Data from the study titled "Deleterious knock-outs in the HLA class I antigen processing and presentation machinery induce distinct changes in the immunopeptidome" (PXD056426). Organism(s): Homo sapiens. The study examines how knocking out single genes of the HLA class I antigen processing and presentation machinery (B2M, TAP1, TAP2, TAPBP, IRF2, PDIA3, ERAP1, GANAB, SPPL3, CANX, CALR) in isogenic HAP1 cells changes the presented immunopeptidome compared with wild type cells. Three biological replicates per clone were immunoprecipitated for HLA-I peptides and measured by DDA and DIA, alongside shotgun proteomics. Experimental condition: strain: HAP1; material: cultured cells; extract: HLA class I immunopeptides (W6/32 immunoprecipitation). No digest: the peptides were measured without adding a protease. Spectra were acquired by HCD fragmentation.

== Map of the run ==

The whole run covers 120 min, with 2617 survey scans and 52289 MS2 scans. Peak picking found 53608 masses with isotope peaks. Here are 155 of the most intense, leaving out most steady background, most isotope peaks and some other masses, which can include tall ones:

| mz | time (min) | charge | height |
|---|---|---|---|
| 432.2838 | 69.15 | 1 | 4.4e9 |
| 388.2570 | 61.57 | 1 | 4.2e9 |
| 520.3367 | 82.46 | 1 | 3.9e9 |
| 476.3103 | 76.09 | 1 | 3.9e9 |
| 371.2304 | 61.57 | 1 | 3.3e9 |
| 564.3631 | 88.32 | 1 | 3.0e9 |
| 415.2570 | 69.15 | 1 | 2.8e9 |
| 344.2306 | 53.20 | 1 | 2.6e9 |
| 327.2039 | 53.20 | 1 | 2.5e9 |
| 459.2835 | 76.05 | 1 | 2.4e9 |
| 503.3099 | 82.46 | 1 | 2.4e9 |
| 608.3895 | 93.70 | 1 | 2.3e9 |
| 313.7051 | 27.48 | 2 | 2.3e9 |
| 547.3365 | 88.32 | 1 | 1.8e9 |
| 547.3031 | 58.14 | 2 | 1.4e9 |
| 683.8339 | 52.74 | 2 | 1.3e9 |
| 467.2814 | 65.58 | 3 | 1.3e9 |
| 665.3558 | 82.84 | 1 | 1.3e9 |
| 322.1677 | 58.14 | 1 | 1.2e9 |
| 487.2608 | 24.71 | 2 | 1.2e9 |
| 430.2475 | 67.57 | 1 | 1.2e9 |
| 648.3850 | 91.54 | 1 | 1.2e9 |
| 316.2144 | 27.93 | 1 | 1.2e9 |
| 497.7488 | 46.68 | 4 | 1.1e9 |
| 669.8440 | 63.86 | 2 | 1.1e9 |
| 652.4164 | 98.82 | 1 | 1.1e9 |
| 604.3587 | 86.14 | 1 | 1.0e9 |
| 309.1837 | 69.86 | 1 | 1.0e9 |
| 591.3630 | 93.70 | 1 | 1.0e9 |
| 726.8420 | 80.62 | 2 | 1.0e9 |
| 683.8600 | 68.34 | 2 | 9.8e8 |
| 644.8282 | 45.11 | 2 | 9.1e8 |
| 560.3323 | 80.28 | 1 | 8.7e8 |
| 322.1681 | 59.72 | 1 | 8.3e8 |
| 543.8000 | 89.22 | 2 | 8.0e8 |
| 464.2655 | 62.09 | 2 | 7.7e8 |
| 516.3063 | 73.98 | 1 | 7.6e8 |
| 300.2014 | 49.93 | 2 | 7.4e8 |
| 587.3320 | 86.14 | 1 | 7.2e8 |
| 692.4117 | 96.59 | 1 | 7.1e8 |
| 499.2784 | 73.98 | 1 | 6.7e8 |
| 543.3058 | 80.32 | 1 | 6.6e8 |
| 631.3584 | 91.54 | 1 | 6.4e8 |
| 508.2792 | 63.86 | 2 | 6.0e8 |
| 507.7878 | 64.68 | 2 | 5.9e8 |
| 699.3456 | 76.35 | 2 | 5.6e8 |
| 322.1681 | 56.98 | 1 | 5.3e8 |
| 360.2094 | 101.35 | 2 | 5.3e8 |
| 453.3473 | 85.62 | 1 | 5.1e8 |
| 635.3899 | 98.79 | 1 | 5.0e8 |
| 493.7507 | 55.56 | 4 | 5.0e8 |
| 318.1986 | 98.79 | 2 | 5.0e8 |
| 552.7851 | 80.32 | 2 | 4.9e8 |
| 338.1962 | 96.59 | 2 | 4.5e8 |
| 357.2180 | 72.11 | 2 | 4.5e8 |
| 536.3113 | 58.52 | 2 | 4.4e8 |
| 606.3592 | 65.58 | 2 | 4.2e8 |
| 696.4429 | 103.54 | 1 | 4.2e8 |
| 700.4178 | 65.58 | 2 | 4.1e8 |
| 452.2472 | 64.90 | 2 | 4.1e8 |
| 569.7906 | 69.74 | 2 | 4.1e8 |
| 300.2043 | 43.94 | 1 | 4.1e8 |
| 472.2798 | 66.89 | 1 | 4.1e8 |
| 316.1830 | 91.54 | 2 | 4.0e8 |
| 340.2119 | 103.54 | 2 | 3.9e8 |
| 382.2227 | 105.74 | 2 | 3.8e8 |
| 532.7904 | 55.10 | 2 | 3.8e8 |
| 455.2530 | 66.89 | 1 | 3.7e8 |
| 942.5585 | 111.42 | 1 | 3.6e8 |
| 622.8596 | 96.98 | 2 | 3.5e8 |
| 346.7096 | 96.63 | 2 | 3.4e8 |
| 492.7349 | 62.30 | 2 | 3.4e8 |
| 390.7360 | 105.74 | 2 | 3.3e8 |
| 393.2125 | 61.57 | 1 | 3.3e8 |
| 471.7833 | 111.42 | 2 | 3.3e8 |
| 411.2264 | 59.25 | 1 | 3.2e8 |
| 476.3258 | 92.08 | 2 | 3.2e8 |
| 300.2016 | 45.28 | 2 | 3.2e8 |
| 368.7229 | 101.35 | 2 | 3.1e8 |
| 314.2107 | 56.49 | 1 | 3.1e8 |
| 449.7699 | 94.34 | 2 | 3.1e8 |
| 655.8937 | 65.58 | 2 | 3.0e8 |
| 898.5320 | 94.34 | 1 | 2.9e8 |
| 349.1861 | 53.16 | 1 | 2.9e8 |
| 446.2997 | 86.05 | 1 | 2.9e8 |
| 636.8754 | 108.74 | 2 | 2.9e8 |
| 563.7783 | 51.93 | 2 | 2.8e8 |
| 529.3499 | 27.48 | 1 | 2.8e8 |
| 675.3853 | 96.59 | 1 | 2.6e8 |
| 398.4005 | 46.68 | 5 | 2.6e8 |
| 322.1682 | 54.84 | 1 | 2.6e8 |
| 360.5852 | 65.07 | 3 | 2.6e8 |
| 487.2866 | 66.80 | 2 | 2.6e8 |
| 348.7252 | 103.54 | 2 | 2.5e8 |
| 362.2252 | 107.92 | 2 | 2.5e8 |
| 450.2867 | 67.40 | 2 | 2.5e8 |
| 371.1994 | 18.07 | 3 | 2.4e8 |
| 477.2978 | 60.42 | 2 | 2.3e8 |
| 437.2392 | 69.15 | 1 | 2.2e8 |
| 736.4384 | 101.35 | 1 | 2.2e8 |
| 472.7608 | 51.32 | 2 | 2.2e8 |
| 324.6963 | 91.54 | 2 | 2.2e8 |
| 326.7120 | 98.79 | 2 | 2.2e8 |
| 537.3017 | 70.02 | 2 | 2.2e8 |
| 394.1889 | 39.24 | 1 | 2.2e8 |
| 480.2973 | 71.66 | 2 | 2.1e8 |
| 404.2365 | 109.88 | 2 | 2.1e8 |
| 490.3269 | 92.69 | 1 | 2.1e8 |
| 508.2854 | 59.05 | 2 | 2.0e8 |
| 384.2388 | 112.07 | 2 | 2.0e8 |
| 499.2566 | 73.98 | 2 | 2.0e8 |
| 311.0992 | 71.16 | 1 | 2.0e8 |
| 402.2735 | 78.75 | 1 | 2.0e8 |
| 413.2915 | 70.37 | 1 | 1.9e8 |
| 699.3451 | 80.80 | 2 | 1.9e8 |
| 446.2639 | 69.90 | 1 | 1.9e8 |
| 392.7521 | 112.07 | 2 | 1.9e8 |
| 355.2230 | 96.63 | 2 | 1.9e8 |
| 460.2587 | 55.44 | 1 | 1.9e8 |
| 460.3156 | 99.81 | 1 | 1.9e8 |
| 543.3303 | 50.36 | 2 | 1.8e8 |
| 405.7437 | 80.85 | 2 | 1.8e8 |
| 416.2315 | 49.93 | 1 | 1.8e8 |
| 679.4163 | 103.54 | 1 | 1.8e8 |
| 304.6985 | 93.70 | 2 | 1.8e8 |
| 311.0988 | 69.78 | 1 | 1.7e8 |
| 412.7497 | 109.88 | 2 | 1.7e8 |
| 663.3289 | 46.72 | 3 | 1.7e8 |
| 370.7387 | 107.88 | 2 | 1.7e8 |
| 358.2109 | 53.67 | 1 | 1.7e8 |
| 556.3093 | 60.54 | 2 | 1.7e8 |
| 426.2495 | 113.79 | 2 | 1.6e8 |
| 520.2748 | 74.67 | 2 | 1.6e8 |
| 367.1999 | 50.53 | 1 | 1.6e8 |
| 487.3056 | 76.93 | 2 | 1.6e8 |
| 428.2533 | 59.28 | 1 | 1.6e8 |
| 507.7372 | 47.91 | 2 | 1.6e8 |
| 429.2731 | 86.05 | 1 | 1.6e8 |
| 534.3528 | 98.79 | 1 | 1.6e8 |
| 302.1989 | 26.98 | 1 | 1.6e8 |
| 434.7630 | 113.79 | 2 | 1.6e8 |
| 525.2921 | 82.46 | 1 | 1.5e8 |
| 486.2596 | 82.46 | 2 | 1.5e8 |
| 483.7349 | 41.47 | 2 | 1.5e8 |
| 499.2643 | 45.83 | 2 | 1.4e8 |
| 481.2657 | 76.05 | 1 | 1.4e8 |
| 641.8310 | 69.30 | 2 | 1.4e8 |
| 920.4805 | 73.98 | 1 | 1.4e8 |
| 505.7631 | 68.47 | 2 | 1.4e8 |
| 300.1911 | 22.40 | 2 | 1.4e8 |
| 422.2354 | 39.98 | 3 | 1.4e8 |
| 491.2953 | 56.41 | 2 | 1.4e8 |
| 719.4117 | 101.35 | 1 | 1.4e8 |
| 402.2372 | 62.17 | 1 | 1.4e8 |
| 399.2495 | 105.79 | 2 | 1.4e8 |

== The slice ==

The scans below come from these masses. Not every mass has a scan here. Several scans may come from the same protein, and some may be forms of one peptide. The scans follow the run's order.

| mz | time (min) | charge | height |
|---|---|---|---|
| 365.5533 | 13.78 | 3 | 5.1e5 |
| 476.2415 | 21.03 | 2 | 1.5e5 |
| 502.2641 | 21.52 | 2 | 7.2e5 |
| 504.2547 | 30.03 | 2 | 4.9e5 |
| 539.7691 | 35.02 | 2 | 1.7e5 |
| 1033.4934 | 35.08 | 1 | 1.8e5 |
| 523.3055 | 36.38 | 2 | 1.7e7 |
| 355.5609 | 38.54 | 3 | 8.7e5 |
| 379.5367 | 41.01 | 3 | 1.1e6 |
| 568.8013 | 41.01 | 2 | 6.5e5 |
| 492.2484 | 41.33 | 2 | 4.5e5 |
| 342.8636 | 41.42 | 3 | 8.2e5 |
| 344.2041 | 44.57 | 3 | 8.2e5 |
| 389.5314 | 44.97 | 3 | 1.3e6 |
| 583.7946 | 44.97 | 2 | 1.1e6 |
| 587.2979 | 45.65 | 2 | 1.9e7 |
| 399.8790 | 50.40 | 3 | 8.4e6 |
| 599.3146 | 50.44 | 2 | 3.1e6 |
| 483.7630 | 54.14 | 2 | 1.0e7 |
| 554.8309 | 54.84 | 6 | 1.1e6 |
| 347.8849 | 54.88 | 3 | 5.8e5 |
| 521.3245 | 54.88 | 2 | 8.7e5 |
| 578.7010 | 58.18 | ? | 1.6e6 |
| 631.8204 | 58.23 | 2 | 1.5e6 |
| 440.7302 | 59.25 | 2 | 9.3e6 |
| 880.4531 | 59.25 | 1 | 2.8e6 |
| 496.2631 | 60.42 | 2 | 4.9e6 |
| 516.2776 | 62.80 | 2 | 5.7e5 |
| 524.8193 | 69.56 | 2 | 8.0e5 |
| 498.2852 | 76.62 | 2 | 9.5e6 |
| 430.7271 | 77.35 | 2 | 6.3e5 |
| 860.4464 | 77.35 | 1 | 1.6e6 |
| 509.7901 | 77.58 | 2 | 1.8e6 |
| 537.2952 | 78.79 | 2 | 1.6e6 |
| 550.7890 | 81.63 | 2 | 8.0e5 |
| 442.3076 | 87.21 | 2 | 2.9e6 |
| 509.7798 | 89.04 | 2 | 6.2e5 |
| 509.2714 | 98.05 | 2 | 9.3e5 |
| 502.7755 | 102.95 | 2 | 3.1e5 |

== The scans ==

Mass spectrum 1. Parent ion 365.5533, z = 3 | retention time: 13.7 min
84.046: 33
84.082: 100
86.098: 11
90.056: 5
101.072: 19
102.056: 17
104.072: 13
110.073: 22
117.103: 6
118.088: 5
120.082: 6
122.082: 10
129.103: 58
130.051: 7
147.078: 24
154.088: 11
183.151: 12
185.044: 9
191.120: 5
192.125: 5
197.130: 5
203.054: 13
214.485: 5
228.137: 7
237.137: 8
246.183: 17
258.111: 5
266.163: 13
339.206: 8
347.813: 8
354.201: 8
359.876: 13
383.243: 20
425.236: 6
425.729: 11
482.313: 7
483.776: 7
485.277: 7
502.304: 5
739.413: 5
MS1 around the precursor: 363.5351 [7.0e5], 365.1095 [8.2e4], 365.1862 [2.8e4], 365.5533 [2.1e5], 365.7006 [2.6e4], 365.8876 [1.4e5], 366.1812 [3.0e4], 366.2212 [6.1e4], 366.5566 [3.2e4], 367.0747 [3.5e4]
Fragment matches: 118.09 = y1 | 246.18 = y2 | 383.24 = y3 | 192.13 = y3++ | 482.31 = y4 | 739.41 = y6 | 483.78 = y8++ | 485.28 = b4 | 425.24 = b7++ | 425.73 = y7-NH3++ | 339.21 = b3-NH3 | 359.88 = precursor-NH3+++ | 84.05 = imm. E-H2O | 84.08 = imm. K-NH3 | 101.07 = imm. Q | 102.06 = imm. E | 110.07 = imm. H
Proposed peptide: KVQEQVHKV
Est. probability: 0.99

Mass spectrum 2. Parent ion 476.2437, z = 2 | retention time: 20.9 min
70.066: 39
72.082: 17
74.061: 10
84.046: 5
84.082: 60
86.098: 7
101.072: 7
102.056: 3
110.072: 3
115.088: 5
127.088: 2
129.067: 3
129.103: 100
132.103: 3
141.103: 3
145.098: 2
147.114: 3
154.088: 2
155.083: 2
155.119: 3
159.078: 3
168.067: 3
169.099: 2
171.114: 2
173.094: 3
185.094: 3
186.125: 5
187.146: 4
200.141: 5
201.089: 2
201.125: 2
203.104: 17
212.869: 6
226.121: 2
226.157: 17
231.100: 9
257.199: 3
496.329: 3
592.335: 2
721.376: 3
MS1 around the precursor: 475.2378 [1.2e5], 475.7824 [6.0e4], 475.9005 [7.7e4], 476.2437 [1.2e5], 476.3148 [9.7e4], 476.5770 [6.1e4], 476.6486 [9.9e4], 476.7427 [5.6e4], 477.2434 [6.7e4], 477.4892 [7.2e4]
Fragment matches: 132.10 = y1 | 592.34 = y6 | 721.38 = y7 | 231.10 = b2 | 201.13 = y2-H2O | 74.06 = a1 | 203.10 = a2 | 84.05 = imm. E-H2O | 84.08 = imm. K-NH3 | 86.10 = imm. L/I | 102.06 = imm. E
Proposed peptide: TEETGKSSL
Est. probability: 0.90

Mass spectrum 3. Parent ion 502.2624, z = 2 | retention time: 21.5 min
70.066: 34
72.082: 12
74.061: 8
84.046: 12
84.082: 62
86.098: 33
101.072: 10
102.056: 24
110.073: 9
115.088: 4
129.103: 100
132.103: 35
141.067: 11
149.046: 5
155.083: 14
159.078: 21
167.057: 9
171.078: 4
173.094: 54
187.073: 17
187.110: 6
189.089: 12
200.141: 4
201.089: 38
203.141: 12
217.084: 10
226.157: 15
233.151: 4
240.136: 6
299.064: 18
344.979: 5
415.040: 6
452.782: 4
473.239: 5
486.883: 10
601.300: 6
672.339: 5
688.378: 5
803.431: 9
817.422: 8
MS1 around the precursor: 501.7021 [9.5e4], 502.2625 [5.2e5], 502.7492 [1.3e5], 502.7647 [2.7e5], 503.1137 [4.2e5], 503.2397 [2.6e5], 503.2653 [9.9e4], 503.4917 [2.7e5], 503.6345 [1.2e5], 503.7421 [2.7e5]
Fragment matches: 132.10 = y1 | 203.14 = y2 | 803.43 = y7 | 201.09 = b2 | 173.09 = a2 | 473.24 = internal SEKQ | 84.05 = imm. E-H2O | 84.08 = imm. K-NH3 | 86.10 = imm. L/I | 101.07 = imm. Q | 102.06 = imm. E
Proposed peptide: AESEKQQAL
Est. probability: 0.90

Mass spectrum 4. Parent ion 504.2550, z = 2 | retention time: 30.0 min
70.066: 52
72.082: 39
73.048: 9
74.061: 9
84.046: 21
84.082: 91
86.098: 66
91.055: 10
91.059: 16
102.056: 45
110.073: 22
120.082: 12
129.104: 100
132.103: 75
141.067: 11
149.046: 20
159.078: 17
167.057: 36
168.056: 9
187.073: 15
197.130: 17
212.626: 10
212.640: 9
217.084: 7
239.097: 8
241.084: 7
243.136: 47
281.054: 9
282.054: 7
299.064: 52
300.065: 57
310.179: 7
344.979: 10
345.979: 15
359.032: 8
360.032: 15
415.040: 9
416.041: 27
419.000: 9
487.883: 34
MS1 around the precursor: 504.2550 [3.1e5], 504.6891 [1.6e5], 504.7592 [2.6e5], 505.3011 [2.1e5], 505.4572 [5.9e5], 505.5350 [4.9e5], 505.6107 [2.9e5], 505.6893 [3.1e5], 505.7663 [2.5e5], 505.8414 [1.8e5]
Fragment matches: 132.10 = y1 | 187.07 = b2 | 243.14 = y2-H2O | 159.08 = a2 | 74.06 = imm. T | 84.05 = imm. E-H2O | 84.08 = imm. K-NH3 | 86.10 = imm. L/I | 102.06 = imm. E
Proposed peptide: GEKTTTEEL
Est. probability: 0.90

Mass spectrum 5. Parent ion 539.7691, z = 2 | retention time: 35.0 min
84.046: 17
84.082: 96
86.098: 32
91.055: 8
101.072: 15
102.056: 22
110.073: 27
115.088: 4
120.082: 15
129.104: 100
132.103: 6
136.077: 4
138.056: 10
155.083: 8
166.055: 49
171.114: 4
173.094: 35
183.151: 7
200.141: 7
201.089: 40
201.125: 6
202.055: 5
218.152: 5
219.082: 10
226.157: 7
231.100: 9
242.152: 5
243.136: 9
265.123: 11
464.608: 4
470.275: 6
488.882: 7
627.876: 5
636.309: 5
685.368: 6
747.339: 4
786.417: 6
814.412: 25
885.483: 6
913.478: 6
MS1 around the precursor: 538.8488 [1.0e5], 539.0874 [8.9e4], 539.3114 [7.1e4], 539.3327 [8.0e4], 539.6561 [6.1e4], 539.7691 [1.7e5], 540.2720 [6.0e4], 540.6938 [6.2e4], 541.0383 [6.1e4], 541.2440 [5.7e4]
Fragment matches: no ion series assigned
Proposed peptide: none found

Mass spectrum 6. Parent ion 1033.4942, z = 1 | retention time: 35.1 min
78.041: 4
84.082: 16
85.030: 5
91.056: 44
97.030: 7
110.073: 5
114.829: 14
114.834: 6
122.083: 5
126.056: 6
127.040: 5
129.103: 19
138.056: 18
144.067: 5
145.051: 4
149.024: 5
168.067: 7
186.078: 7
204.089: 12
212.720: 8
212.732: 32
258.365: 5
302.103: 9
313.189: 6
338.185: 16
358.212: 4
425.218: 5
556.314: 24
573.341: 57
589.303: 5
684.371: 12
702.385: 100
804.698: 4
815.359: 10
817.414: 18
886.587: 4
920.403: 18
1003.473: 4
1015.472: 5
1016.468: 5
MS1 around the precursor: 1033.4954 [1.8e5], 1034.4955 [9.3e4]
Fragment matches: 573.34 = y5 | 702.39 = y6 | 817.41 = y7 | 815.36 = b7 | 556.31 = y5-NH3 | 684.37 = y6-H2O | 1015.47 = precursor-H2O | 1016.47 = precursor-NH3
Proposed peptide: SEDEPTRSL
Est. probability: 0.99

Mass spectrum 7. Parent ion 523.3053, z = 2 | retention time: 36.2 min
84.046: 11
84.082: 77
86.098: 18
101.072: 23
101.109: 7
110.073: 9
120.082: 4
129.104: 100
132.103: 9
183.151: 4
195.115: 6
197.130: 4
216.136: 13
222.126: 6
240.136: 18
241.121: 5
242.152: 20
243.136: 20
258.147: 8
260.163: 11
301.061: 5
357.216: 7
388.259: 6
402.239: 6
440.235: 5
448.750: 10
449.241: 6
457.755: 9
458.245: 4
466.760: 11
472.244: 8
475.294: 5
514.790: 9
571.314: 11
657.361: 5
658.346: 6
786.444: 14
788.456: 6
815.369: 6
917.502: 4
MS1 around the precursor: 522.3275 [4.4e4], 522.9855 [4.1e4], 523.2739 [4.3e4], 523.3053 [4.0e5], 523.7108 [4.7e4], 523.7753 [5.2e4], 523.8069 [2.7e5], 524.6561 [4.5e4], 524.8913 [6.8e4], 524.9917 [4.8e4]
Fragment matches: 132.10 = y1 | 260.16 = y2 | 388.26 = y3 | 475.29 = y4 | 788.46 = y7 | 917.50 = y8 | 258.15 = b2 | 357.22 = b3 | 472.24 = b4 | 571.31 = b5 | 658.35 = b6 | 786.44 = b7 | 457.76 = b8++ | 242.15 = y2-H2O | 243.14 = y2-NH3 | 240.14 = b2-H2O | 241.12 = b2-NH3 | 448.75 = b8-H2O++ | 449.24 = b8-NH3++ | 101.11 = a1 | 514.79 = precursor-NH3++ | 84.05 = imm. E-H2O | 84.08 = imm. K-NH3 | 86.10 = imm. L/I | 101.07 = imm. Q
Proposed peptide: KEVDVSKQL
Est. probability: 0.99

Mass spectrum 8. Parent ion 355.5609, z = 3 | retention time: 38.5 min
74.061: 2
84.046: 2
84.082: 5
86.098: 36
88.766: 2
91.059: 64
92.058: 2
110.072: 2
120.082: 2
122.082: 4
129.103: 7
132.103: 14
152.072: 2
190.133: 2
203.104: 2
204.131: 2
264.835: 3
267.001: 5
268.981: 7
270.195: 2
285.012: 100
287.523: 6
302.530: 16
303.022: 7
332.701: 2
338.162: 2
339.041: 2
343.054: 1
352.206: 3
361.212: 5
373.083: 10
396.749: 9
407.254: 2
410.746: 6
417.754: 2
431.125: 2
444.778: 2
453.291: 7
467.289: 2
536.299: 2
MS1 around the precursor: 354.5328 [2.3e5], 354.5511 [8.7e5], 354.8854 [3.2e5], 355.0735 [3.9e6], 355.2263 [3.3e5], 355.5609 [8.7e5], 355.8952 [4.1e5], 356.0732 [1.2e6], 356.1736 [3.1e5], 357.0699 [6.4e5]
Fragment matches: 132.10 = y1 | 270.20 = b2 | 407.25 = b3 | 204.13 = b3++ | 536.30 = b4 | 332.70 = b5++ | 361.21 = b6++ | 410.75 = b7++ | 467.29 = b8++ | 352.21 = b6-H2O++ | 84.05 = imm. E-H2O | 84.08 = imm. K-NH3 | 86.10 = imm. L/I | 110.07 = imm. H
Proposed peptide: RLHEKGVLL
Est. probability: 0.99

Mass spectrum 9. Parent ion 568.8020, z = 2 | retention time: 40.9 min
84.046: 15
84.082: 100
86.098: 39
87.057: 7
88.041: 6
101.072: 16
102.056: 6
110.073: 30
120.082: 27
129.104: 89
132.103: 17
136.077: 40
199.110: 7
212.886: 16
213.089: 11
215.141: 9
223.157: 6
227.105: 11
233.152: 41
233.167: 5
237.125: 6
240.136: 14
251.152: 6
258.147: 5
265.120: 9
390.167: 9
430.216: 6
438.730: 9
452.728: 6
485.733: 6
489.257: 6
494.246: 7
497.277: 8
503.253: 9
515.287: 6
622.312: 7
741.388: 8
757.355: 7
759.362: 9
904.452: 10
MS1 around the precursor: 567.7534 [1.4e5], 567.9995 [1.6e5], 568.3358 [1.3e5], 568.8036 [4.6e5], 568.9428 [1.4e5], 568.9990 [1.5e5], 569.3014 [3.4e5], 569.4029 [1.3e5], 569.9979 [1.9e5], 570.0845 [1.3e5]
Fragment matches: 132.10 = y1 | 233.15 = y2 | 622.31 = y5 | 258.15 = b2 | 515.29 = b4 | 741.39 = b6 | 904.45 = b7 | 452.73 = b7++ | 503.25 = b8++ | 215.14 = y2-H2O | 240.14 = b2-H2O | 497.28 = b4-H2O | 494.25 = b8-H2O++ | 390.17 = internal PEY | 84.05 = imm. E-H2O | 84.08 = imm. K-NH3 | 86.10 = imm. L/I | 102.06 = imm. E | 136.08 = imm. Y
Proposed peptide: KEKEPEYTL
Est. probability: 0.99

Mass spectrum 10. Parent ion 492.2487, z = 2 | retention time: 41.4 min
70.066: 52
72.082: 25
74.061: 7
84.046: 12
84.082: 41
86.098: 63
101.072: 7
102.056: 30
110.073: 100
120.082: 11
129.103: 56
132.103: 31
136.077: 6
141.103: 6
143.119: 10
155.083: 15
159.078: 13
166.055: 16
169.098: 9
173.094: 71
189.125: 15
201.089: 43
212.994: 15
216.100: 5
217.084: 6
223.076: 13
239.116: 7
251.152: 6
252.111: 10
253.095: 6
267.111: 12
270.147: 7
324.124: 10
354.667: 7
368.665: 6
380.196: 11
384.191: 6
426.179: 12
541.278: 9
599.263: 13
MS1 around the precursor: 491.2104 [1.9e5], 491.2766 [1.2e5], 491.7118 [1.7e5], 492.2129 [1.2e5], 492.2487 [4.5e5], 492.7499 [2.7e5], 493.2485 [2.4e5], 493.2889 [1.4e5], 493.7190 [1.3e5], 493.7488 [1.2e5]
Fragment matches: 132.10 = y1 | 189.13 = y2 | 541.28 = y5 | 201.09 = b2 | 173.09 = a2 | 159.08 = internal TG | 216.10 = internal NT | 251.15 = internal IH | 252.11 = internal HN | 380.20 = internal EIH | 74.06 = imm. T | 84.05 = imm. E-H2O | 86.10 = imm. L/I | 102.06 = imm. E | 110.07 = imm. H
Proposed peptide: AEEIHNTGL
Est. probability: 0.99

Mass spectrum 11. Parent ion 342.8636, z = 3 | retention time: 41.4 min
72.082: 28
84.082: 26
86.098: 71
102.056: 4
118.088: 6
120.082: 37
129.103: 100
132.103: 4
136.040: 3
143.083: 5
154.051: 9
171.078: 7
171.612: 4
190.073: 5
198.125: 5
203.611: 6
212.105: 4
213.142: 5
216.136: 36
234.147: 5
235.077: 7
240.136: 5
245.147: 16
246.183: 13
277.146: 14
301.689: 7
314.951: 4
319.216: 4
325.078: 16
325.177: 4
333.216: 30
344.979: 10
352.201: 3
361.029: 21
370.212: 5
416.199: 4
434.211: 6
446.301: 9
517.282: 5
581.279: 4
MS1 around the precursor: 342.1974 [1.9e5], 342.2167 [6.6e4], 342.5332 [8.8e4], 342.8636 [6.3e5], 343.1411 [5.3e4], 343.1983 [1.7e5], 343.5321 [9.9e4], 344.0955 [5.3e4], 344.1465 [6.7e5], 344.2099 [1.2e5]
Fragment matches: 118.09 = y1 | 246.18 = y2 | 333.22 = y3 | 446.30 = y4 | 235.08 = b2 | 434.21 = b4 | 581.28 = b5 | 171.08 = b2-CH4SO | 370.21 = b4-CH4SO | 416.20 = b4-H2O | 517.28 = b5-CH4SO | 72.08 = imm. V | 84.08 = imm. K-NH3 | 86.10 = imm. L/I | 120.08 = imm. F
Proposed peptide: SM(ox)KAFISKV
Est. probability: 0.99

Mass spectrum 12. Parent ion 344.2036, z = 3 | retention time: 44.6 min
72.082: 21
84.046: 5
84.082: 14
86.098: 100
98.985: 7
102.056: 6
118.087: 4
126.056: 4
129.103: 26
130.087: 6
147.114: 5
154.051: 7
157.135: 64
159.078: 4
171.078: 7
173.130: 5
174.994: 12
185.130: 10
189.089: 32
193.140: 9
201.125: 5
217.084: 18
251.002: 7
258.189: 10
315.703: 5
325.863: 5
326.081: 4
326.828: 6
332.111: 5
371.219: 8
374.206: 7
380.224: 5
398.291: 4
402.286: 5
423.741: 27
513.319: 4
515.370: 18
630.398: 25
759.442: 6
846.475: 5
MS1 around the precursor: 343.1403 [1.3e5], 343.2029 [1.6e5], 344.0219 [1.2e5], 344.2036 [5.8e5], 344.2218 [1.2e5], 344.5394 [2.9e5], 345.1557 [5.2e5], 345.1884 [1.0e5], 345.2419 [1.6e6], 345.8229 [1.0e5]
Fragment matches: 118.09 = y1 | 402.29 = y3 | 515.37 = y4 | 258.19 = y4++ | 630.40 = y5 | 315.70 = y5++ | 759.44 = y6 | 380.22 = y6++ | 846.48 = y7 | 423.74 = y7++ | 185.13 = b2 | 371.22 = y6-H2O++ | 157.14 = a2 | 173.13 = internal LS-CO | 189.09 = internal SE-CO | 201.13 = internal LS | 217.08 = internal SE | 332.11 = internal SED | 398.29 = internal IRK | 513.32 = internal DIRK | 72.08 = imm. V | 84.05 = imm. E-H2O | 84.08 = imm. K-NH3 | 86.10 = imm. L/I | 102.06 = imm. E
Proposed peptide: ALSEDIRKV
Est. probability: 0.99

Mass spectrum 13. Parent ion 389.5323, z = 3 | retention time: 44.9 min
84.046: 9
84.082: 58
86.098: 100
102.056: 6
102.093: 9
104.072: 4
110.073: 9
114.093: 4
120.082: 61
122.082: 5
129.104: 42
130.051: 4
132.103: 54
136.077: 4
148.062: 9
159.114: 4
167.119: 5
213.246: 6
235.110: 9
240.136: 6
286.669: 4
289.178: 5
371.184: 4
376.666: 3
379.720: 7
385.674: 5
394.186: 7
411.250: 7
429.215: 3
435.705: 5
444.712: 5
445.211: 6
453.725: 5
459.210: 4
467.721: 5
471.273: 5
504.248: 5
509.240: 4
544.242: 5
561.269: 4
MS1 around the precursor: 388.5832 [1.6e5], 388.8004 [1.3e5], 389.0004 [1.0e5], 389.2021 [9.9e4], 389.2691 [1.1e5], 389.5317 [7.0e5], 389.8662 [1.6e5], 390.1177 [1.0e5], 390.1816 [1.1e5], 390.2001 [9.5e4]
Fragment matches: 132.10 = y1 | 429.22 = b4 | 544.24 = b5 | 394.19 = b7++ | 467.72 = b8++ | 114.09 = y1-H2O | 240.14 = b2-H2O | 385.67 = b7-NH3++ | 459.21 = b8-NH3++ | 509.24 = b9-H2O++ | 84.05 = imm. E-H2O | 84.08 = imm. K-NH3 | 86.10 = imm. L/I | 102.06 = imm. E | 120.08 = imm. F
Proposed peptide: KEGNDKDFTL
Est. probability: 0.99

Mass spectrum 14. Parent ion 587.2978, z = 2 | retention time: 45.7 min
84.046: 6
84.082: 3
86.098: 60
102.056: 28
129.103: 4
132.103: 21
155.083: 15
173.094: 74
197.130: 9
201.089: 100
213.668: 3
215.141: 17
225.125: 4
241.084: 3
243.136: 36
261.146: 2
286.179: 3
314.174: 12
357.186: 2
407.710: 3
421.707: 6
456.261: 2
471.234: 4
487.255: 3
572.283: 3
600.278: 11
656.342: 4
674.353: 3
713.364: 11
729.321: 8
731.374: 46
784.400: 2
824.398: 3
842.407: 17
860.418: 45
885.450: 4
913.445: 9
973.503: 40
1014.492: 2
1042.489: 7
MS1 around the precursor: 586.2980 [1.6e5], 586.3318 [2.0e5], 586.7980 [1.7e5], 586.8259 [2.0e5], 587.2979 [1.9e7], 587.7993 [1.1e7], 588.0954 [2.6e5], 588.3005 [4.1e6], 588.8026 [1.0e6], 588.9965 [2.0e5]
Fragment matches: 132.10 = y1 | 261.15 = y2 | 674.35 = y5 | 731.37 = y6 | 860.42 = y7 | 973.50 = y8 | 487.26 = y8++ | 201.09 = b2 | 314.17 = b3 | 656.34 = b6 | 784.40 = b7 | 913.45 = b8 | 1042.49 = b9 | 243.14 = y2-H2O | 713.36 = y6-H2O | 357.19 = y6-H2O++ | 842.41 = y7-H2O | 421.71 = y7-H2O++ | 173.09 = a2 | 286.18 = a3 | 885.45 = a8 | 1014.49 = a9 | 456.26 = internal LEGR | 471.23 = internal EGRQ | 84.05 = imm. E-H2O | 86.10 = imm. L/I | 102.06 = imm. E
Proposed peptide: AELEGRQEEL
Est. probability: 0.99

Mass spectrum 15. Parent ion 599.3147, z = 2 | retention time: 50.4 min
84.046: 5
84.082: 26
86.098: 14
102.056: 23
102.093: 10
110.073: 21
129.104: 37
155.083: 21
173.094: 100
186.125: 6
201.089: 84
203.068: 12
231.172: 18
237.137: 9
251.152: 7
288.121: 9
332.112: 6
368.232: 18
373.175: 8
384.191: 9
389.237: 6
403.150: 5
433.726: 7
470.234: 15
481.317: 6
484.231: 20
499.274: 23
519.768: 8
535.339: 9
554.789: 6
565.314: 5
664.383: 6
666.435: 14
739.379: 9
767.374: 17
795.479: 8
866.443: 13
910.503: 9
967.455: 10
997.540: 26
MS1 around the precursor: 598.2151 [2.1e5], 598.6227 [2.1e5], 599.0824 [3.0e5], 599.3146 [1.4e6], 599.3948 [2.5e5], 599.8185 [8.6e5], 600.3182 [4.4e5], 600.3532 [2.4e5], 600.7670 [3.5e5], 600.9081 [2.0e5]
Fragment matches: 231.17 = y2 | 368.23 = y3 | 481.32 = y4 | 666.44 = y6 | 795.48 = y7 | 910.50 = y8 | 997.54 = y9 | 499.27 = y9++ | 201.09 = b2 | 288.12 = b3 | 403.15 = b4 | 967.46 = b9 | 484.23 = b9++ | 389.24 = y7-H2O++ | 554.79 = y10-H2O++ | 173.09 = a2 | 186.13 = internal GK | 203.07 = internal SD | 237.14 = internal HV | 251.15 = internal LH | 332.11 = internal ESD | 84.05 = imm. E-H2O | 84.08 = imm. K-NH3 | 86.10 = imm. L/I | 102.06 = imm. E | 110.07 = imm. H
Proposed peptide: AESDEGKLHVL
Est. probability: 0.99

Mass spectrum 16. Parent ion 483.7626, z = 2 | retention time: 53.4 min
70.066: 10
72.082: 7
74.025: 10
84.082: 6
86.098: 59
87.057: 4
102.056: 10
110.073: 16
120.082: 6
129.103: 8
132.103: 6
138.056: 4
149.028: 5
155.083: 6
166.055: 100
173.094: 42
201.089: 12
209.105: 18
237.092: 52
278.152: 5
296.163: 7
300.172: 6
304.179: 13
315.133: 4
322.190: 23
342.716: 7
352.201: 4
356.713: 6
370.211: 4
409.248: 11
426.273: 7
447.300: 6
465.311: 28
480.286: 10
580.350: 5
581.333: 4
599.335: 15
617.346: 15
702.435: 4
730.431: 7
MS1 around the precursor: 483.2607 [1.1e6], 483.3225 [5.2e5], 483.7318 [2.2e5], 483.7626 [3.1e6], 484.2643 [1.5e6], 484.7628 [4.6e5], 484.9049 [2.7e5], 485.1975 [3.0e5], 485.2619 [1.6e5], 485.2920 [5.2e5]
Fragment matches: 166.06 = y1 | 237.09 = y2 | 209.11 = b2 | 322.19 = b3 | 617.35 = b6 | 730.43 = b7 | 102.06 = y1-CH4SO | 173.09 = y2-CH4SO | 581.33 = y6-CH4SO | 304.18 = b3-H2O | 599.34 = b6-H2O | 300.17 = b6-H2O++ | 356.71 = b7-H2O++ | 702.44 = a7 | 278.15 = internal PPT-H2O | 296.16 = internal PPT | 409.25 = internal IPPT | 480.29 = internal PPTLA | 70.07 = imm. P | 86.10 = imm. L/I | 110.07 = imm. H
Proposed peptide: HAIPPTLAM(ox)
Est. probability: 0.95

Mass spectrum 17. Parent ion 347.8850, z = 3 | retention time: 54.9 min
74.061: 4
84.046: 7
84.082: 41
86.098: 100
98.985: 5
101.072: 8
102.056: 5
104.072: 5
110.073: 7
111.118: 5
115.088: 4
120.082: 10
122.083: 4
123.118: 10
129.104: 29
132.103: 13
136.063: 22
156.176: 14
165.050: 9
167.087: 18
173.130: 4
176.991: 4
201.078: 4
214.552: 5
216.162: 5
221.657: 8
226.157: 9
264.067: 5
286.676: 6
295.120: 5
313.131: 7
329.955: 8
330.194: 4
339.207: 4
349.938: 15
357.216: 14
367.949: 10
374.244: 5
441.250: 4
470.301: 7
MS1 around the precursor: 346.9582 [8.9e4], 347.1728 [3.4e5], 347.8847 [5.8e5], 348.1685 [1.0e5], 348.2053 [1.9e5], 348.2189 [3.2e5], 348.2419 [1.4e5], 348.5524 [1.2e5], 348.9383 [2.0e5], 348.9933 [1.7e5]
Fragment matches: 132.10 = y1 | 286.68 = y5++ | 357.22 = b3 | 470.30 = b4 | 339.21 = b3-H2O | 441.25 = internal PKQS | 84.05 = imm. Q-NH3 | 84.08 = imm. K-NH3 | 86.10 = imm. L/I | 101.07 = imm. Q
Proposed peptide: KLDIPKQSI
Est. probability: 0.90

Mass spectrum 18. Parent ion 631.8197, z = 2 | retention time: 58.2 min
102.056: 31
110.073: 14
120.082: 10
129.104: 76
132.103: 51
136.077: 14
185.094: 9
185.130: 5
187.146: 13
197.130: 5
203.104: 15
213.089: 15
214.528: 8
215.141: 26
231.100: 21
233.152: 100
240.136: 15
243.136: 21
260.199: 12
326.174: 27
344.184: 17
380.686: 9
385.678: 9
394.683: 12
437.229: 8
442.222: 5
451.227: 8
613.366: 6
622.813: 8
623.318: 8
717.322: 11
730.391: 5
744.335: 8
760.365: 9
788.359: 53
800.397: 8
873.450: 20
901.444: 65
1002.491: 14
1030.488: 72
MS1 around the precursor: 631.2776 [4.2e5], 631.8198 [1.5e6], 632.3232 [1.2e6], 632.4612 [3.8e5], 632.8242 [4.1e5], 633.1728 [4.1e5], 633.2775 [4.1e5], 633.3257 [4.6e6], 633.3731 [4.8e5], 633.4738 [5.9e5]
Fragment matches: 132.10 = y1 | 233.15 = y2 | 231.10 = b2 | 717.32 = b6 | 788.36 = b7 | 394.68 = b7++ | 901.44 = b8 | 451.23 = b8++ | 1030.49 = b9 | 215.14 = y2-H2O | 344.18 = y3-H2O | 213.09 = b2-H2O | 385.68 = b7-H2O++ | 442.22 = b8-H2O++ | 203.10 = a2 | 760.37 = a7 | 873.45 = a8 | 1002.49 = a9 | 622.81 = precursor-H2O++ | 185.13 = internal AL | 243.14 = internal LE | 102.06 = imm. E | 623.32 = precursor-H2O++ isotope
Proposed peptide: TEDRNTALETL
Est. probability: 0.99

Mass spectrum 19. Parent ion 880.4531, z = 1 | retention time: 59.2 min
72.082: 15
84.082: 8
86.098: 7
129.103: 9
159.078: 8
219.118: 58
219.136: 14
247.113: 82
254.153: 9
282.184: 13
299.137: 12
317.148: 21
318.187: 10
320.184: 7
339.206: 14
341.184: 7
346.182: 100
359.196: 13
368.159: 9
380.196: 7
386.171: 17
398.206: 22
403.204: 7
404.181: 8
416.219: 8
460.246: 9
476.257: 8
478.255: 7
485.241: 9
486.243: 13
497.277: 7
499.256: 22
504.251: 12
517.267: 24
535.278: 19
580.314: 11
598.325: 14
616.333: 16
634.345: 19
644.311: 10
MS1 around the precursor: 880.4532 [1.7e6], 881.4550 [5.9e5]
Fragment matches: 219.14 = y2 | 320.18 = y3 | 478.26 = y5 | 535.28 = y6 | 634.35 = y7 | 247.11 = b2 | 346.18 = b3 | 403.20 = b4 | 504.25 = b5 | 359.20 = y4-H2O | 460.25 = y5-H2O | 517.27 = y6-H2O | 616.33 = y7-H2O | 282.18 = b3-CH4SO | 339.21 = b4-CH4SO | 486.24 = b5-H2O | 497.28 = b6-CH4SO | 598.33 = b7-CH4SO | 644.31 = b7-H2O | 219.12 = a2 | 318.19 = a3 | 476.26 = a5 | 159.08 = internal GT | 317.15 = internal GTGT | 72.08 = imm. V | 86.10 = imm. L/I
Proposed peptide: M(ox)VVGTGTSL
Est. probability: 0.99

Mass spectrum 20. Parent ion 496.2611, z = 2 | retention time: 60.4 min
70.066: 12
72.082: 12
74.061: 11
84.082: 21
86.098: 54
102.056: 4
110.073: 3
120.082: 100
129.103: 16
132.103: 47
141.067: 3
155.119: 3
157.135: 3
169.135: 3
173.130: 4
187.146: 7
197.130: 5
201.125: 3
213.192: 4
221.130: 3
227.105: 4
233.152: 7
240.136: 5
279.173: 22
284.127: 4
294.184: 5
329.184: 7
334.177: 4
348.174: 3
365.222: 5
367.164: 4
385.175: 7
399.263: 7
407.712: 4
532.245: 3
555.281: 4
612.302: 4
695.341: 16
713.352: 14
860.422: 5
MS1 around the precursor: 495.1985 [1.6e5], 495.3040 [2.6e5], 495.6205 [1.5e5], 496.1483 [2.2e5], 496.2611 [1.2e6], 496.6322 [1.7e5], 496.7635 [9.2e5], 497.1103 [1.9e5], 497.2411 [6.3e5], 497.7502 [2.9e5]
Fragment matches: 132.10 = y1 | 279.17 = y2 | 329.18 = b3 | 555.28 = b5 | 612.30 = b6 | 713.35 = b7 | 860.42 = b8 | 240.14 = b2-H2O | 695.34 = b7-H2O | 348.17 = b7-H2O++ | 227.11 = internal PE | 284.13 = internal PEG | 385.18 = internal PEGT | 532.25 = internal PEGTF | 70.07 = imm. P | 74.06 = imm. T | 84.08 = imm. K-NH3 | 86.10 = imm. L/I | 102.06 = imm. E | 120.08 = imm. F
Proposed peptide: KEAPEGTFL
Est. probability: 0.90

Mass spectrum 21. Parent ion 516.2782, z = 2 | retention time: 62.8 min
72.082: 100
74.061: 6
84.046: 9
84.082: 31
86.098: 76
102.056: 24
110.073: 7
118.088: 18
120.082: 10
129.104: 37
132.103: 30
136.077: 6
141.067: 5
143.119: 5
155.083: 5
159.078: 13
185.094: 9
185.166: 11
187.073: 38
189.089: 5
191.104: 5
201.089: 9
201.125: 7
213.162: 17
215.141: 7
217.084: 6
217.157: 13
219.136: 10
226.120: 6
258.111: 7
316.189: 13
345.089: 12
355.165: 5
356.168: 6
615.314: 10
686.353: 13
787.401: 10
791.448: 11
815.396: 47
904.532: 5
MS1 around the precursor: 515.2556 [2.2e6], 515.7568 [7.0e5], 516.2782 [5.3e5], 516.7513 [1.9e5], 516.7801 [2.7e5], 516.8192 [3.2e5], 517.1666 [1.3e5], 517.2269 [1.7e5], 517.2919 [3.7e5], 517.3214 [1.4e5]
Fragment matches: 118.09 = y1 | 217.16 = y2 | 615.31 = b5 | 686.35 = b6 | 815.40 = b7 | 787.40 = a7 | 189.09 = internal ES-CO | 201.09 = internal AE | 201.13 = internal SL | 217.08 = internal ES | 72.08 = imm. V | 84.05 = imm. E-H2O | 86.10 = imm. L/I | 102.06 = imm. E
Proposed peptide: REESLAEVV
Est. probability: 0.99

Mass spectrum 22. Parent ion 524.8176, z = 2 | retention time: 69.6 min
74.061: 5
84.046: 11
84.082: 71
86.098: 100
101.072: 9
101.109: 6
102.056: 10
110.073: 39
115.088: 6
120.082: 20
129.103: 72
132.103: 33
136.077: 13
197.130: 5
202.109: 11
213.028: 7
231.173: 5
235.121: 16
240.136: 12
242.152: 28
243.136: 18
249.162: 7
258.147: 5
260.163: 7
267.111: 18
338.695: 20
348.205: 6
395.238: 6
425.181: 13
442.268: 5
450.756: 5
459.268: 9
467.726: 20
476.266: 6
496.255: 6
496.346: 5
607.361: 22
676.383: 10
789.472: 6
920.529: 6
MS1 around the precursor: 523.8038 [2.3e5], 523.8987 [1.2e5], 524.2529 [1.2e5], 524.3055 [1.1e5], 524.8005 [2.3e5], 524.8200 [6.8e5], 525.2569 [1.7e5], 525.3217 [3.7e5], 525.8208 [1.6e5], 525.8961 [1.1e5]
Fragment matches: 132.10 = y1 | 260.16 = y2 | 607.36 = y5 | 920.53 = y8 | 258.15 = b2 | 442.27 = b4 | 676.38 = b6 | 338.70 = b6++ | 789.47 = b7 | 395.24 = b7++ | 459.27 = b8++ | 242.15 = y2-H2O | 243.14 = y2-NH3 | 240.14 = b2-H2O | 450.76 = b8-NH3++ | 101.11 = a1 | 235.12 = internal PH | 348.21 = internal LPH | 476.27 = internal PHLQ | 84.05 = imm. E-H2O | 84.08 = imm. K-NH3 | 86.10 = imm. L/I | 101.07 = imm. Q | 102.06 = imm. E | 110.07 = imm. H
Proposed peptide: KEALPHLQI
Est. probability: 0.99

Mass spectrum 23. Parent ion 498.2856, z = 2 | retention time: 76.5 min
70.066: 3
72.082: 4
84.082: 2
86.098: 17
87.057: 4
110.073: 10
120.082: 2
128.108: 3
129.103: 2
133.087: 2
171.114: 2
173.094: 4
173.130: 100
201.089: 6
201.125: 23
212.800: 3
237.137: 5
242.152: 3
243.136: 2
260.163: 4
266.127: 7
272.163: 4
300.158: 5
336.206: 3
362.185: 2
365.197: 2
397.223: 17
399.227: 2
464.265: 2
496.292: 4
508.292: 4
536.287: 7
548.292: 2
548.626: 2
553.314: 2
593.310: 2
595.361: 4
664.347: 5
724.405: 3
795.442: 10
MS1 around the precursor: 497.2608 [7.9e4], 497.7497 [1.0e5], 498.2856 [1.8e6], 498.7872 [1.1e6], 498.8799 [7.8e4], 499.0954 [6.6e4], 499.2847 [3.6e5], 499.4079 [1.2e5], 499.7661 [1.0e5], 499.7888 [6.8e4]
Fragment matches: 260.16 = y2 | 397.22 = y3 | 496.29 = y4 | 595.36 = y5 | 724.41 = y6 | 795.44 = y7 | 201.13 = b2 | 272.16 = b3 | 242.15 = y2-H2O | 243.14 = y2-NH3 | 173.13 = a2 | 173.09 = internal AE-CO | 201.09 = internal AE | 237.14 = internal VH | 266.13 = internal HQ | 300.16 = internal AEV | 336.21 = internal VVH | 365.20 = internal VHQ | 399.23 = internal AEVV | 464.27 = internal VVHQ | 72.08 = imm. V | 86.10 = imm. L/I | 110.07 = imm. H
Proposed peptide: SIAEVVHQL
Est. probability: 0.99

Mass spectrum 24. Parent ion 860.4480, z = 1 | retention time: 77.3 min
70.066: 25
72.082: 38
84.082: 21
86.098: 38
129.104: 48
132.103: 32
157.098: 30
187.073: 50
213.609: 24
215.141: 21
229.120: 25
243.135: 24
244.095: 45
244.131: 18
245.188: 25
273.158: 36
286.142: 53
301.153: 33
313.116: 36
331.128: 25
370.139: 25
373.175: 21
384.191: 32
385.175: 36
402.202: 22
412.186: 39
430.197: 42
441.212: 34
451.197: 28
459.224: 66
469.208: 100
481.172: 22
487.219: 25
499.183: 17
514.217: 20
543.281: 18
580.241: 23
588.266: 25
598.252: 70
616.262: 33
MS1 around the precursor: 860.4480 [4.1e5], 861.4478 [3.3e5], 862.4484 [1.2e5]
Fragment matches: 132.10 = y1 | 245.19 = y2 | 187.07 = b2 | 244.10 = b3 | 331.13 = b4 | 487.22 = b6 | 616.26 = b7 | 313.12 = b4-H2O | 370.14 = b5-H2O | 469.21 = b6-H2O | 598.25 = b7-H2O | 459.22 = a6 | 588.27 = a7 | 129.10 = internal GV-CO | 157.10 = internal GV | 215.14 = internal EI-CO | 229.12 = internal VE | 243.14 = internal EI | 244.13 = internal SGV | 286.14 = internal GVE | 301.15 = internal GSGV | 373.18 = internal SGVE | 72.08 = imm. V | 86.10 = imm. L/I
Proposed peptide: GEGSGVEIL
Est. probability: 0.90
Other possibilities: GSVADGEIL [0.05]
Different peptides fit this precursor.

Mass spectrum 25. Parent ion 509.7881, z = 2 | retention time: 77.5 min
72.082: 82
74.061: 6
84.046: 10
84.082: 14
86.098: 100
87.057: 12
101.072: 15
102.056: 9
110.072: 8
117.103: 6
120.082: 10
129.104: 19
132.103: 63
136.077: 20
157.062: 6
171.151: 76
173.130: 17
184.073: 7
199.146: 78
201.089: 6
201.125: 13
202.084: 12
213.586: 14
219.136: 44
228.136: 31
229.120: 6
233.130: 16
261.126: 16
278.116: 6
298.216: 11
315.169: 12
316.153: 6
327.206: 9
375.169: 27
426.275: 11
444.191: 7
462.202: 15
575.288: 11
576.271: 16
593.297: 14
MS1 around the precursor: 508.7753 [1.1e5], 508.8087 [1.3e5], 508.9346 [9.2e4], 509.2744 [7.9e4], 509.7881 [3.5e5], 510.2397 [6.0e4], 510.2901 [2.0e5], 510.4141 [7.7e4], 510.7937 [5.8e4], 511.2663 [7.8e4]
Fragment matches: 132.10 = y1 | 219.14 = y2 | 593.30 = y5 | 199.15 = b2 | 298.22 = b3 | 426.28 = b4 | 201.13 = y2-H2O | 315.17 = y3-H2O | 316.15 = y3-NH3 | 575.29 = y5-H2O | 576.27 = y5-NH3 | 171.15 = a2 | 184.07 = internal NS-H2O | 202.08 = internal NS | 228.14 = internal VQ | 233.13 = internal PY-CO | 261.13 = internal PY | 278.12 = internal YN | 327.21 = internal VVQ | 375.17 = internal PYN | 462.20 = internal PYNS | 72.08 = imm. V | 84.05 = imm. Q-NH3 | 86.10 = imm. L/I | 87.06 = imm. N | 101.07 = imm. Q | 136.08 = imm. Y
Proposed peptide: VVVQPYNSL
Est. probability: 0.99

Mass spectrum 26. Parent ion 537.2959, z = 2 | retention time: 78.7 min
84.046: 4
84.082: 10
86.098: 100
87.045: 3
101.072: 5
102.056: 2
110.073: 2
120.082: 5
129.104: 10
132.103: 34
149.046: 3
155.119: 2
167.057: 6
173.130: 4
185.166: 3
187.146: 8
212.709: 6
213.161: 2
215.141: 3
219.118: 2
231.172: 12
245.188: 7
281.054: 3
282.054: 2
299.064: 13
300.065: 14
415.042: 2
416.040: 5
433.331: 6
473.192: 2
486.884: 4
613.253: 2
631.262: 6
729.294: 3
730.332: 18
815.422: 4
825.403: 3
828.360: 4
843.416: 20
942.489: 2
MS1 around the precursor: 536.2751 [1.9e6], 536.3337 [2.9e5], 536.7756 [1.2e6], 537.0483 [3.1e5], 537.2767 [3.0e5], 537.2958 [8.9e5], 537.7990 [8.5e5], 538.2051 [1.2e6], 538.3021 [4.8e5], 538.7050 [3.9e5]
Fragment matches: 132.10 = y1 | 231.17 = y2 | 631.26 = b5 | 730.33 = b6 | 843.42 = b7 | 942.49 = b8 | 213.16 = y2-H2O | 613.25 = b5-H2O | 825.40 = b7-H2O | 815.42 = a7 | 473.19 = internal EEDV | 84.05 = imm. E-H2O | 84.08 = imm. K-NH3 | 86.10 = imm. L/I | 102.06 = imm. E
Proposed peptide: KEEEDVLVL
Est. probability: 0.99

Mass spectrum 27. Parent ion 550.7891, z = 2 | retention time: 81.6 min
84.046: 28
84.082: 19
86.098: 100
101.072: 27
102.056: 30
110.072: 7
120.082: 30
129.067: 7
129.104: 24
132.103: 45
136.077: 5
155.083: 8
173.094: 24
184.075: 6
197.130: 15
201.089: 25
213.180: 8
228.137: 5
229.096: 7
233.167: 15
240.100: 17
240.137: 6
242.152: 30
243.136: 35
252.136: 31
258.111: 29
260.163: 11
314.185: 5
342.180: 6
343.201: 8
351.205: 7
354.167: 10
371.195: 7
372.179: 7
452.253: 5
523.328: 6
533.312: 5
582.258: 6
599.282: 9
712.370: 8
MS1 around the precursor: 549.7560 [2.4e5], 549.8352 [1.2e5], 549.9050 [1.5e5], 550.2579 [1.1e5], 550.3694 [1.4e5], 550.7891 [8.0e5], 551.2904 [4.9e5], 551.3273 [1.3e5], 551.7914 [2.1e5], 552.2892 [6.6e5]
Fragment matches: 132.10 = y1 | 260.16 = y2 | 201.09 = b2 | 258.11 = b3 | 371.20 = b4 | 599.28 = b7 | 712.37 = b8 | 242.15 = y2-H2O | 243.14 = y2-NH3 | 372.18 = y3-NH3 | 240.10 = b3-H2O | 582.26 = b7-NH3 | 173.09 = a2 | 343.20 = a4 | 228.14 = internal NI | 229.10 = internal GGN | 342.18 = internal LGGN | 84.05 = imm. E-H2O | 86.10 = imm. L/I | 101.07 = imm. Q | 102.06 = imm. E
Proposed peptide: AEGLGGNIEQL
Est. probability: 0.99

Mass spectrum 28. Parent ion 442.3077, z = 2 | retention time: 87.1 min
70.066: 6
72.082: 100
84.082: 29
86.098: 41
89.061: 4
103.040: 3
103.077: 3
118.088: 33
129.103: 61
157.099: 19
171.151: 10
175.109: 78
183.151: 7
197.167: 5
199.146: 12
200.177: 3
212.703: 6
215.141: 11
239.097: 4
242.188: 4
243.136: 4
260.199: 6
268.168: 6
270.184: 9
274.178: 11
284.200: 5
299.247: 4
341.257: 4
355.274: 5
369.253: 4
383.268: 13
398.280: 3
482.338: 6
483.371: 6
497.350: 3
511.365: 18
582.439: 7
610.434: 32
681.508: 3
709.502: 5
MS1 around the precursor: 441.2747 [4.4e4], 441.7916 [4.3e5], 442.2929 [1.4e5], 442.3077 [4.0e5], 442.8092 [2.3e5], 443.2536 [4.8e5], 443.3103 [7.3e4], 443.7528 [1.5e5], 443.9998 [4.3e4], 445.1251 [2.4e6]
Fragment matches: 118.09 = y1 | 175.11 = y2 | 274.18 = y3 | 341.26 = b3 | 398.28 = b4 | 511.37 = b5 | 610.43 = b6 | 709.50 = b7 | 157.10 = y2-H2O | 200.18 = a2 | 483.37 = a5 | 582.44 = a6 | 681.51 = a7 | 171.15 = internal VV-CO | 199.15 = internal VV | 270.18 = internal VLG | 284.20 = internal LGI | 369.25 = internal GIVV | 383.27 = internal VLGI | 72.08 = imm. V | 84.08 = imm. K-NH3 | 86.10 = imm. L/I
Proposed peptide: KVLGIVVGV
Est. probability: 0.99

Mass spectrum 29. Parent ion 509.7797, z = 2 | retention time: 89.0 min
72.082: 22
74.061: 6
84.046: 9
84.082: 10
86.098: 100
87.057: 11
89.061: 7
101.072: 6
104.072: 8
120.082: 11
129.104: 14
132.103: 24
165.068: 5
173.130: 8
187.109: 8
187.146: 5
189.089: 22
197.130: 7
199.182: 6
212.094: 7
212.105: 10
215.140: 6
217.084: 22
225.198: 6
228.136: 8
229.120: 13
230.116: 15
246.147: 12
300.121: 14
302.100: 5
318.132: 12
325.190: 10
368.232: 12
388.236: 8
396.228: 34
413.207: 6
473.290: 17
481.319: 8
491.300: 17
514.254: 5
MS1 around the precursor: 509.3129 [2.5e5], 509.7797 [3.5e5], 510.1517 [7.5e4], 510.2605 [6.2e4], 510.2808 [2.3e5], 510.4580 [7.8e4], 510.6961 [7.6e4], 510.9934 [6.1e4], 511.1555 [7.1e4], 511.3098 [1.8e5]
Fragment matches: 132.10 = y1 | 246.15 = y2 | 217.08 = b2 | 318.13 = b3 | 228.14 = y2-H2O | 229.12 = y2-NH3 | 300.12 = b3-H2O | 413.21 = b4-H2O | 514.25 = b5-H2O | 189.09 = a2 | 187.15 = internal TI-CO | 197.13 = internal TI-H2O | 212.11 = internal TQ-H2O | 215.14 = internal TI | 230.12 = internal TQ | 74.06 = imm. T | 84.05 = imm. E-H2O | 86.10 = imm. L/I | 87.06 = imm. N | 101.07 = imm. Q
Proposed peptide: SETITQLNL
Est. probability: 0.99

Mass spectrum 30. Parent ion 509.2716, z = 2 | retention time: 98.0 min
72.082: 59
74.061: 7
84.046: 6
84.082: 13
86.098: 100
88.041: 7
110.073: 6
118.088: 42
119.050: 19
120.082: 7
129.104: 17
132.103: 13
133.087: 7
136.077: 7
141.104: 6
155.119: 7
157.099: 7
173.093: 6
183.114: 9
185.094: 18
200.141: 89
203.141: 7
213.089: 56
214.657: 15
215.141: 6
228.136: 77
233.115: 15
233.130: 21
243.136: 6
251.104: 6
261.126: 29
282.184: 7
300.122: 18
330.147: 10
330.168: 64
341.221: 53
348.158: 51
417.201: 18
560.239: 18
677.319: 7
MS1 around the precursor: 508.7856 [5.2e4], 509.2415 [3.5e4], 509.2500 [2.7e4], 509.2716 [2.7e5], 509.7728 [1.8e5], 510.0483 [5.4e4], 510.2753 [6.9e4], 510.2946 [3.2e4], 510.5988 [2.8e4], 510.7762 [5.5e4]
Fragment matches: 118.09 = y1 | 233.12 = y2 | 330.17 = y3 | 417.20 = y4 | 677.32 = y6 | 228.14 = b2 | 341.22 = b3 | 200.14 = a2 | 157.10 = internal SP-CO | 185.09 = internal SP | 213.09 = internal PD | 233.13 = internal PY-CO | 251.10 = internal YS | 261.13 = internal PY | 300.12 = internal SPD | 330.15 = internal PYS-H2O | 348.16 = internal PYS | 560.24 = internal PYSPD | 72.08 = imm. V | 86.10 = imm. L/I | 88.04 = imm. D | 136.08 = imm. Y
Proposed peptide: NLIPYSPDV
Est. probability: 0.99

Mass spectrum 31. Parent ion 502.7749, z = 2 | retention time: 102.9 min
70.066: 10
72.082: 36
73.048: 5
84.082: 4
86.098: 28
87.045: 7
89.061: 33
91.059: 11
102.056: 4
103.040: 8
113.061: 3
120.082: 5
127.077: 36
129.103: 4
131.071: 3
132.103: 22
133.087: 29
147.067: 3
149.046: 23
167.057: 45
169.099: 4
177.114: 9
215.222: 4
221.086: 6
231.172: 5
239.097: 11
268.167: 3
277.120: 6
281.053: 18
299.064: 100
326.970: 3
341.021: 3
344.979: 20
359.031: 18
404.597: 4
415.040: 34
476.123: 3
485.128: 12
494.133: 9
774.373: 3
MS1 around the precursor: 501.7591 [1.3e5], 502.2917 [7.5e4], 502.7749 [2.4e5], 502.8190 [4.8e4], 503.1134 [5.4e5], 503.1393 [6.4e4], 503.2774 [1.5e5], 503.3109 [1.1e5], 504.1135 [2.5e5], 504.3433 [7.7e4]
Fragment matches: 132.10 = y1 | 231.17 = y2 | 277.12 = b2 | 774.37 = b7 | 70.07 = imm. P | 72.08 = imm. V | 86.10 = imm. L/I | 102.06 = imm. E | 120.08 = imm. F
Proposed peptide: FEVETPAVL
Est. probability: 0.90

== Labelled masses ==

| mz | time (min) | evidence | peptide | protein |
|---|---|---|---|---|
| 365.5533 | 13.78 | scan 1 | KVQEQVHKV | NSD1 |
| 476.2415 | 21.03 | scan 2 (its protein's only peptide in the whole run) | TEETGKSSL | MAP1A (rests on one peptide) |
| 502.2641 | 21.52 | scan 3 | AESEKQQAL | CROCC |
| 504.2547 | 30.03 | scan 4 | GEKTTTEEL | SPG11 |
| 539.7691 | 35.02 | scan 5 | unknown | - |
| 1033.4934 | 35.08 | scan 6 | SEDEPTRSL | TNPO1 (or a close relative) |
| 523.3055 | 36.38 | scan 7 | KEVDVSKQL | KNSTRN |
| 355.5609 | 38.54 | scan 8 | RLHEKGVLL | IQGAP1 |
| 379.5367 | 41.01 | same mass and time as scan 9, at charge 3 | KEKEPEYTL | STAU1 |
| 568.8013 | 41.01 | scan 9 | KEKEPEYTL | STAU1 |
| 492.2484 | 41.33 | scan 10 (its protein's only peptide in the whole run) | AEEIHNTGL | ARG2 (rests on one peptide) |
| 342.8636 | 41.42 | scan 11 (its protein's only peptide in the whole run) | SM(ox)KAFISKV | ECD (rests on one peptide) |
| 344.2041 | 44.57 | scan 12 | ALSEDIRKV | CROCC |
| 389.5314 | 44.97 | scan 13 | KEGNDKDFTL | HMGCS1 |
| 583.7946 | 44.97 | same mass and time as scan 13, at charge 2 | KEGNDKDFTL | HMGCS1 |
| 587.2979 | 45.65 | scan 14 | AELEGRQEEL | CCDC85B |
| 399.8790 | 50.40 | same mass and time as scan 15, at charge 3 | AESDEGKLHVL | NCBP1 |
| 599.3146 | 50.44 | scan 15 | AESDEGKLHVL | NCBP1 |
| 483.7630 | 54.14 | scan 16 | HAIPPTLAM(ox) | CNOT1 |
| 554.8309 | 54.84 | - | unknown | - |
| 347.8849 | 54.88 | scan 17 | KLDIPKQSI | ARPC1A |
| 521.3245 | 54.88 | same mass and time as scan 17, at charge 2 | KLDIPKQSI | ARPC1A |
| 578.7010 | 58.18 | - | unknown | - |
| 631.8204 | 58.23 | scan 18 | TEDRNTALETL | ARPC1A |
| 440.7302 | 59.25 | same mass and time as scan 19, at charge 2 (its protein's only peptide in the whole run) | M(ox)VVGTGTSL | KRTCAP2 (rests on one peptide) |
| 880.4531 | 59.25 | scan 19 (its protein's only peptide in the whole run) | M(ox)VVGTGTSL | KRTCAP2 (rests on one peptide) |
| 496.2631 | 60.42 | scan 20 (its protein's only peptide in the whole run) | KEAPEGTFL | SOCS2 (rests on one peptide) |
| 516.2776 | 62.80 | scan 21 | REESLAEVV | EMC1 |
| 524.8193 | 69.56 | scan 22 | KEALPHLQI | SKP2 |
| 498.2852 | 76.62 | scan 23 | SIAEVVHQL | GAK |
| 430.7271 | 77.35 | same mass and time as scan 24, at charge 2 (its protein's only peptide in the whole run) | GEGSGVEIL | PITPNM1 (or a close relative) (rests on one peptide) |
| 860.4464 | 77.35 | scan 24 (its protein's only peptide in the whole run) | GEGSGVEIL | PITPNM1 (or a close relative) (rests on one peptide) |
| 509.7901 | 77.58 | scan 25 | VVVQPYNSL | TUBG2 (or a close relative) |
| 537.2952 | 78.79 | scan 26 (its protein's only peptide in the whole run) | KEEEDVLVL | NEUROG2 (rests on one peptide) |
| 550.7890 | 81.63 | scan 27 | AEGLGGNIEQL | TNPO1 |
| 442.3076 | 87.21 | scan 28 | KVLGIVVGV | CNOT1 |
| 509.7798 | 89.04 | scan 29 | SETITQLNL | SKP2 |
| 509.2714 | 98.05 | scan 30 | NLIPYSPDV | EMC1 |
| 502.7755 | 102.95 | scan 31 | FEVETPAVL | GAK |

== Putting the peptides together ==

- Scans 3 and 12: 2 peptides of Rootletin (CROCC, Q5TZA2). These scans cover residues 252-260 and 1056-1064 of its 2017 residues.
- Scans 6 and 27: 2 peptides of Transportin-1 (TNPO1, Q92973). These scans cover residues 67-75 and 660-670 of its 898 residues. 1 of the peptides could also come from a close relative.
- Scans 16 and 28: 2 peptides of CCR4-NOT transcription complex subunit 1 (CNOT1, A5YKK6). These scans cover residues 1624-1632 and 1965-1973 of its 2376 residues.
- Scans 17 and 18: 2 peptides of Actin-related protein 2/3 complex subunit 1A (ARPC1A, Q92747). These scans cover residues 285-293 and 312-322 of its 370 residues.
- Scans 21 and 30: 2 peptides of ER membrane protein complex subunit 1 (EMC1, Q8N766). These scans cover residues 445-453 and 894-902 of its 993 residues.
- Scans 22 and 29: 2 peptides of S-phase kinase-associated protein 2 (SKP2, Q13309). These scans cover residues 282-290 and 380-388 of its 424 residues.
- Scans 23 and 31: 2 peptides of Cyclin-G-associated kinase (GAK, O14976). These scans cover residues 305-313 and 863-871 of its 1311 residues.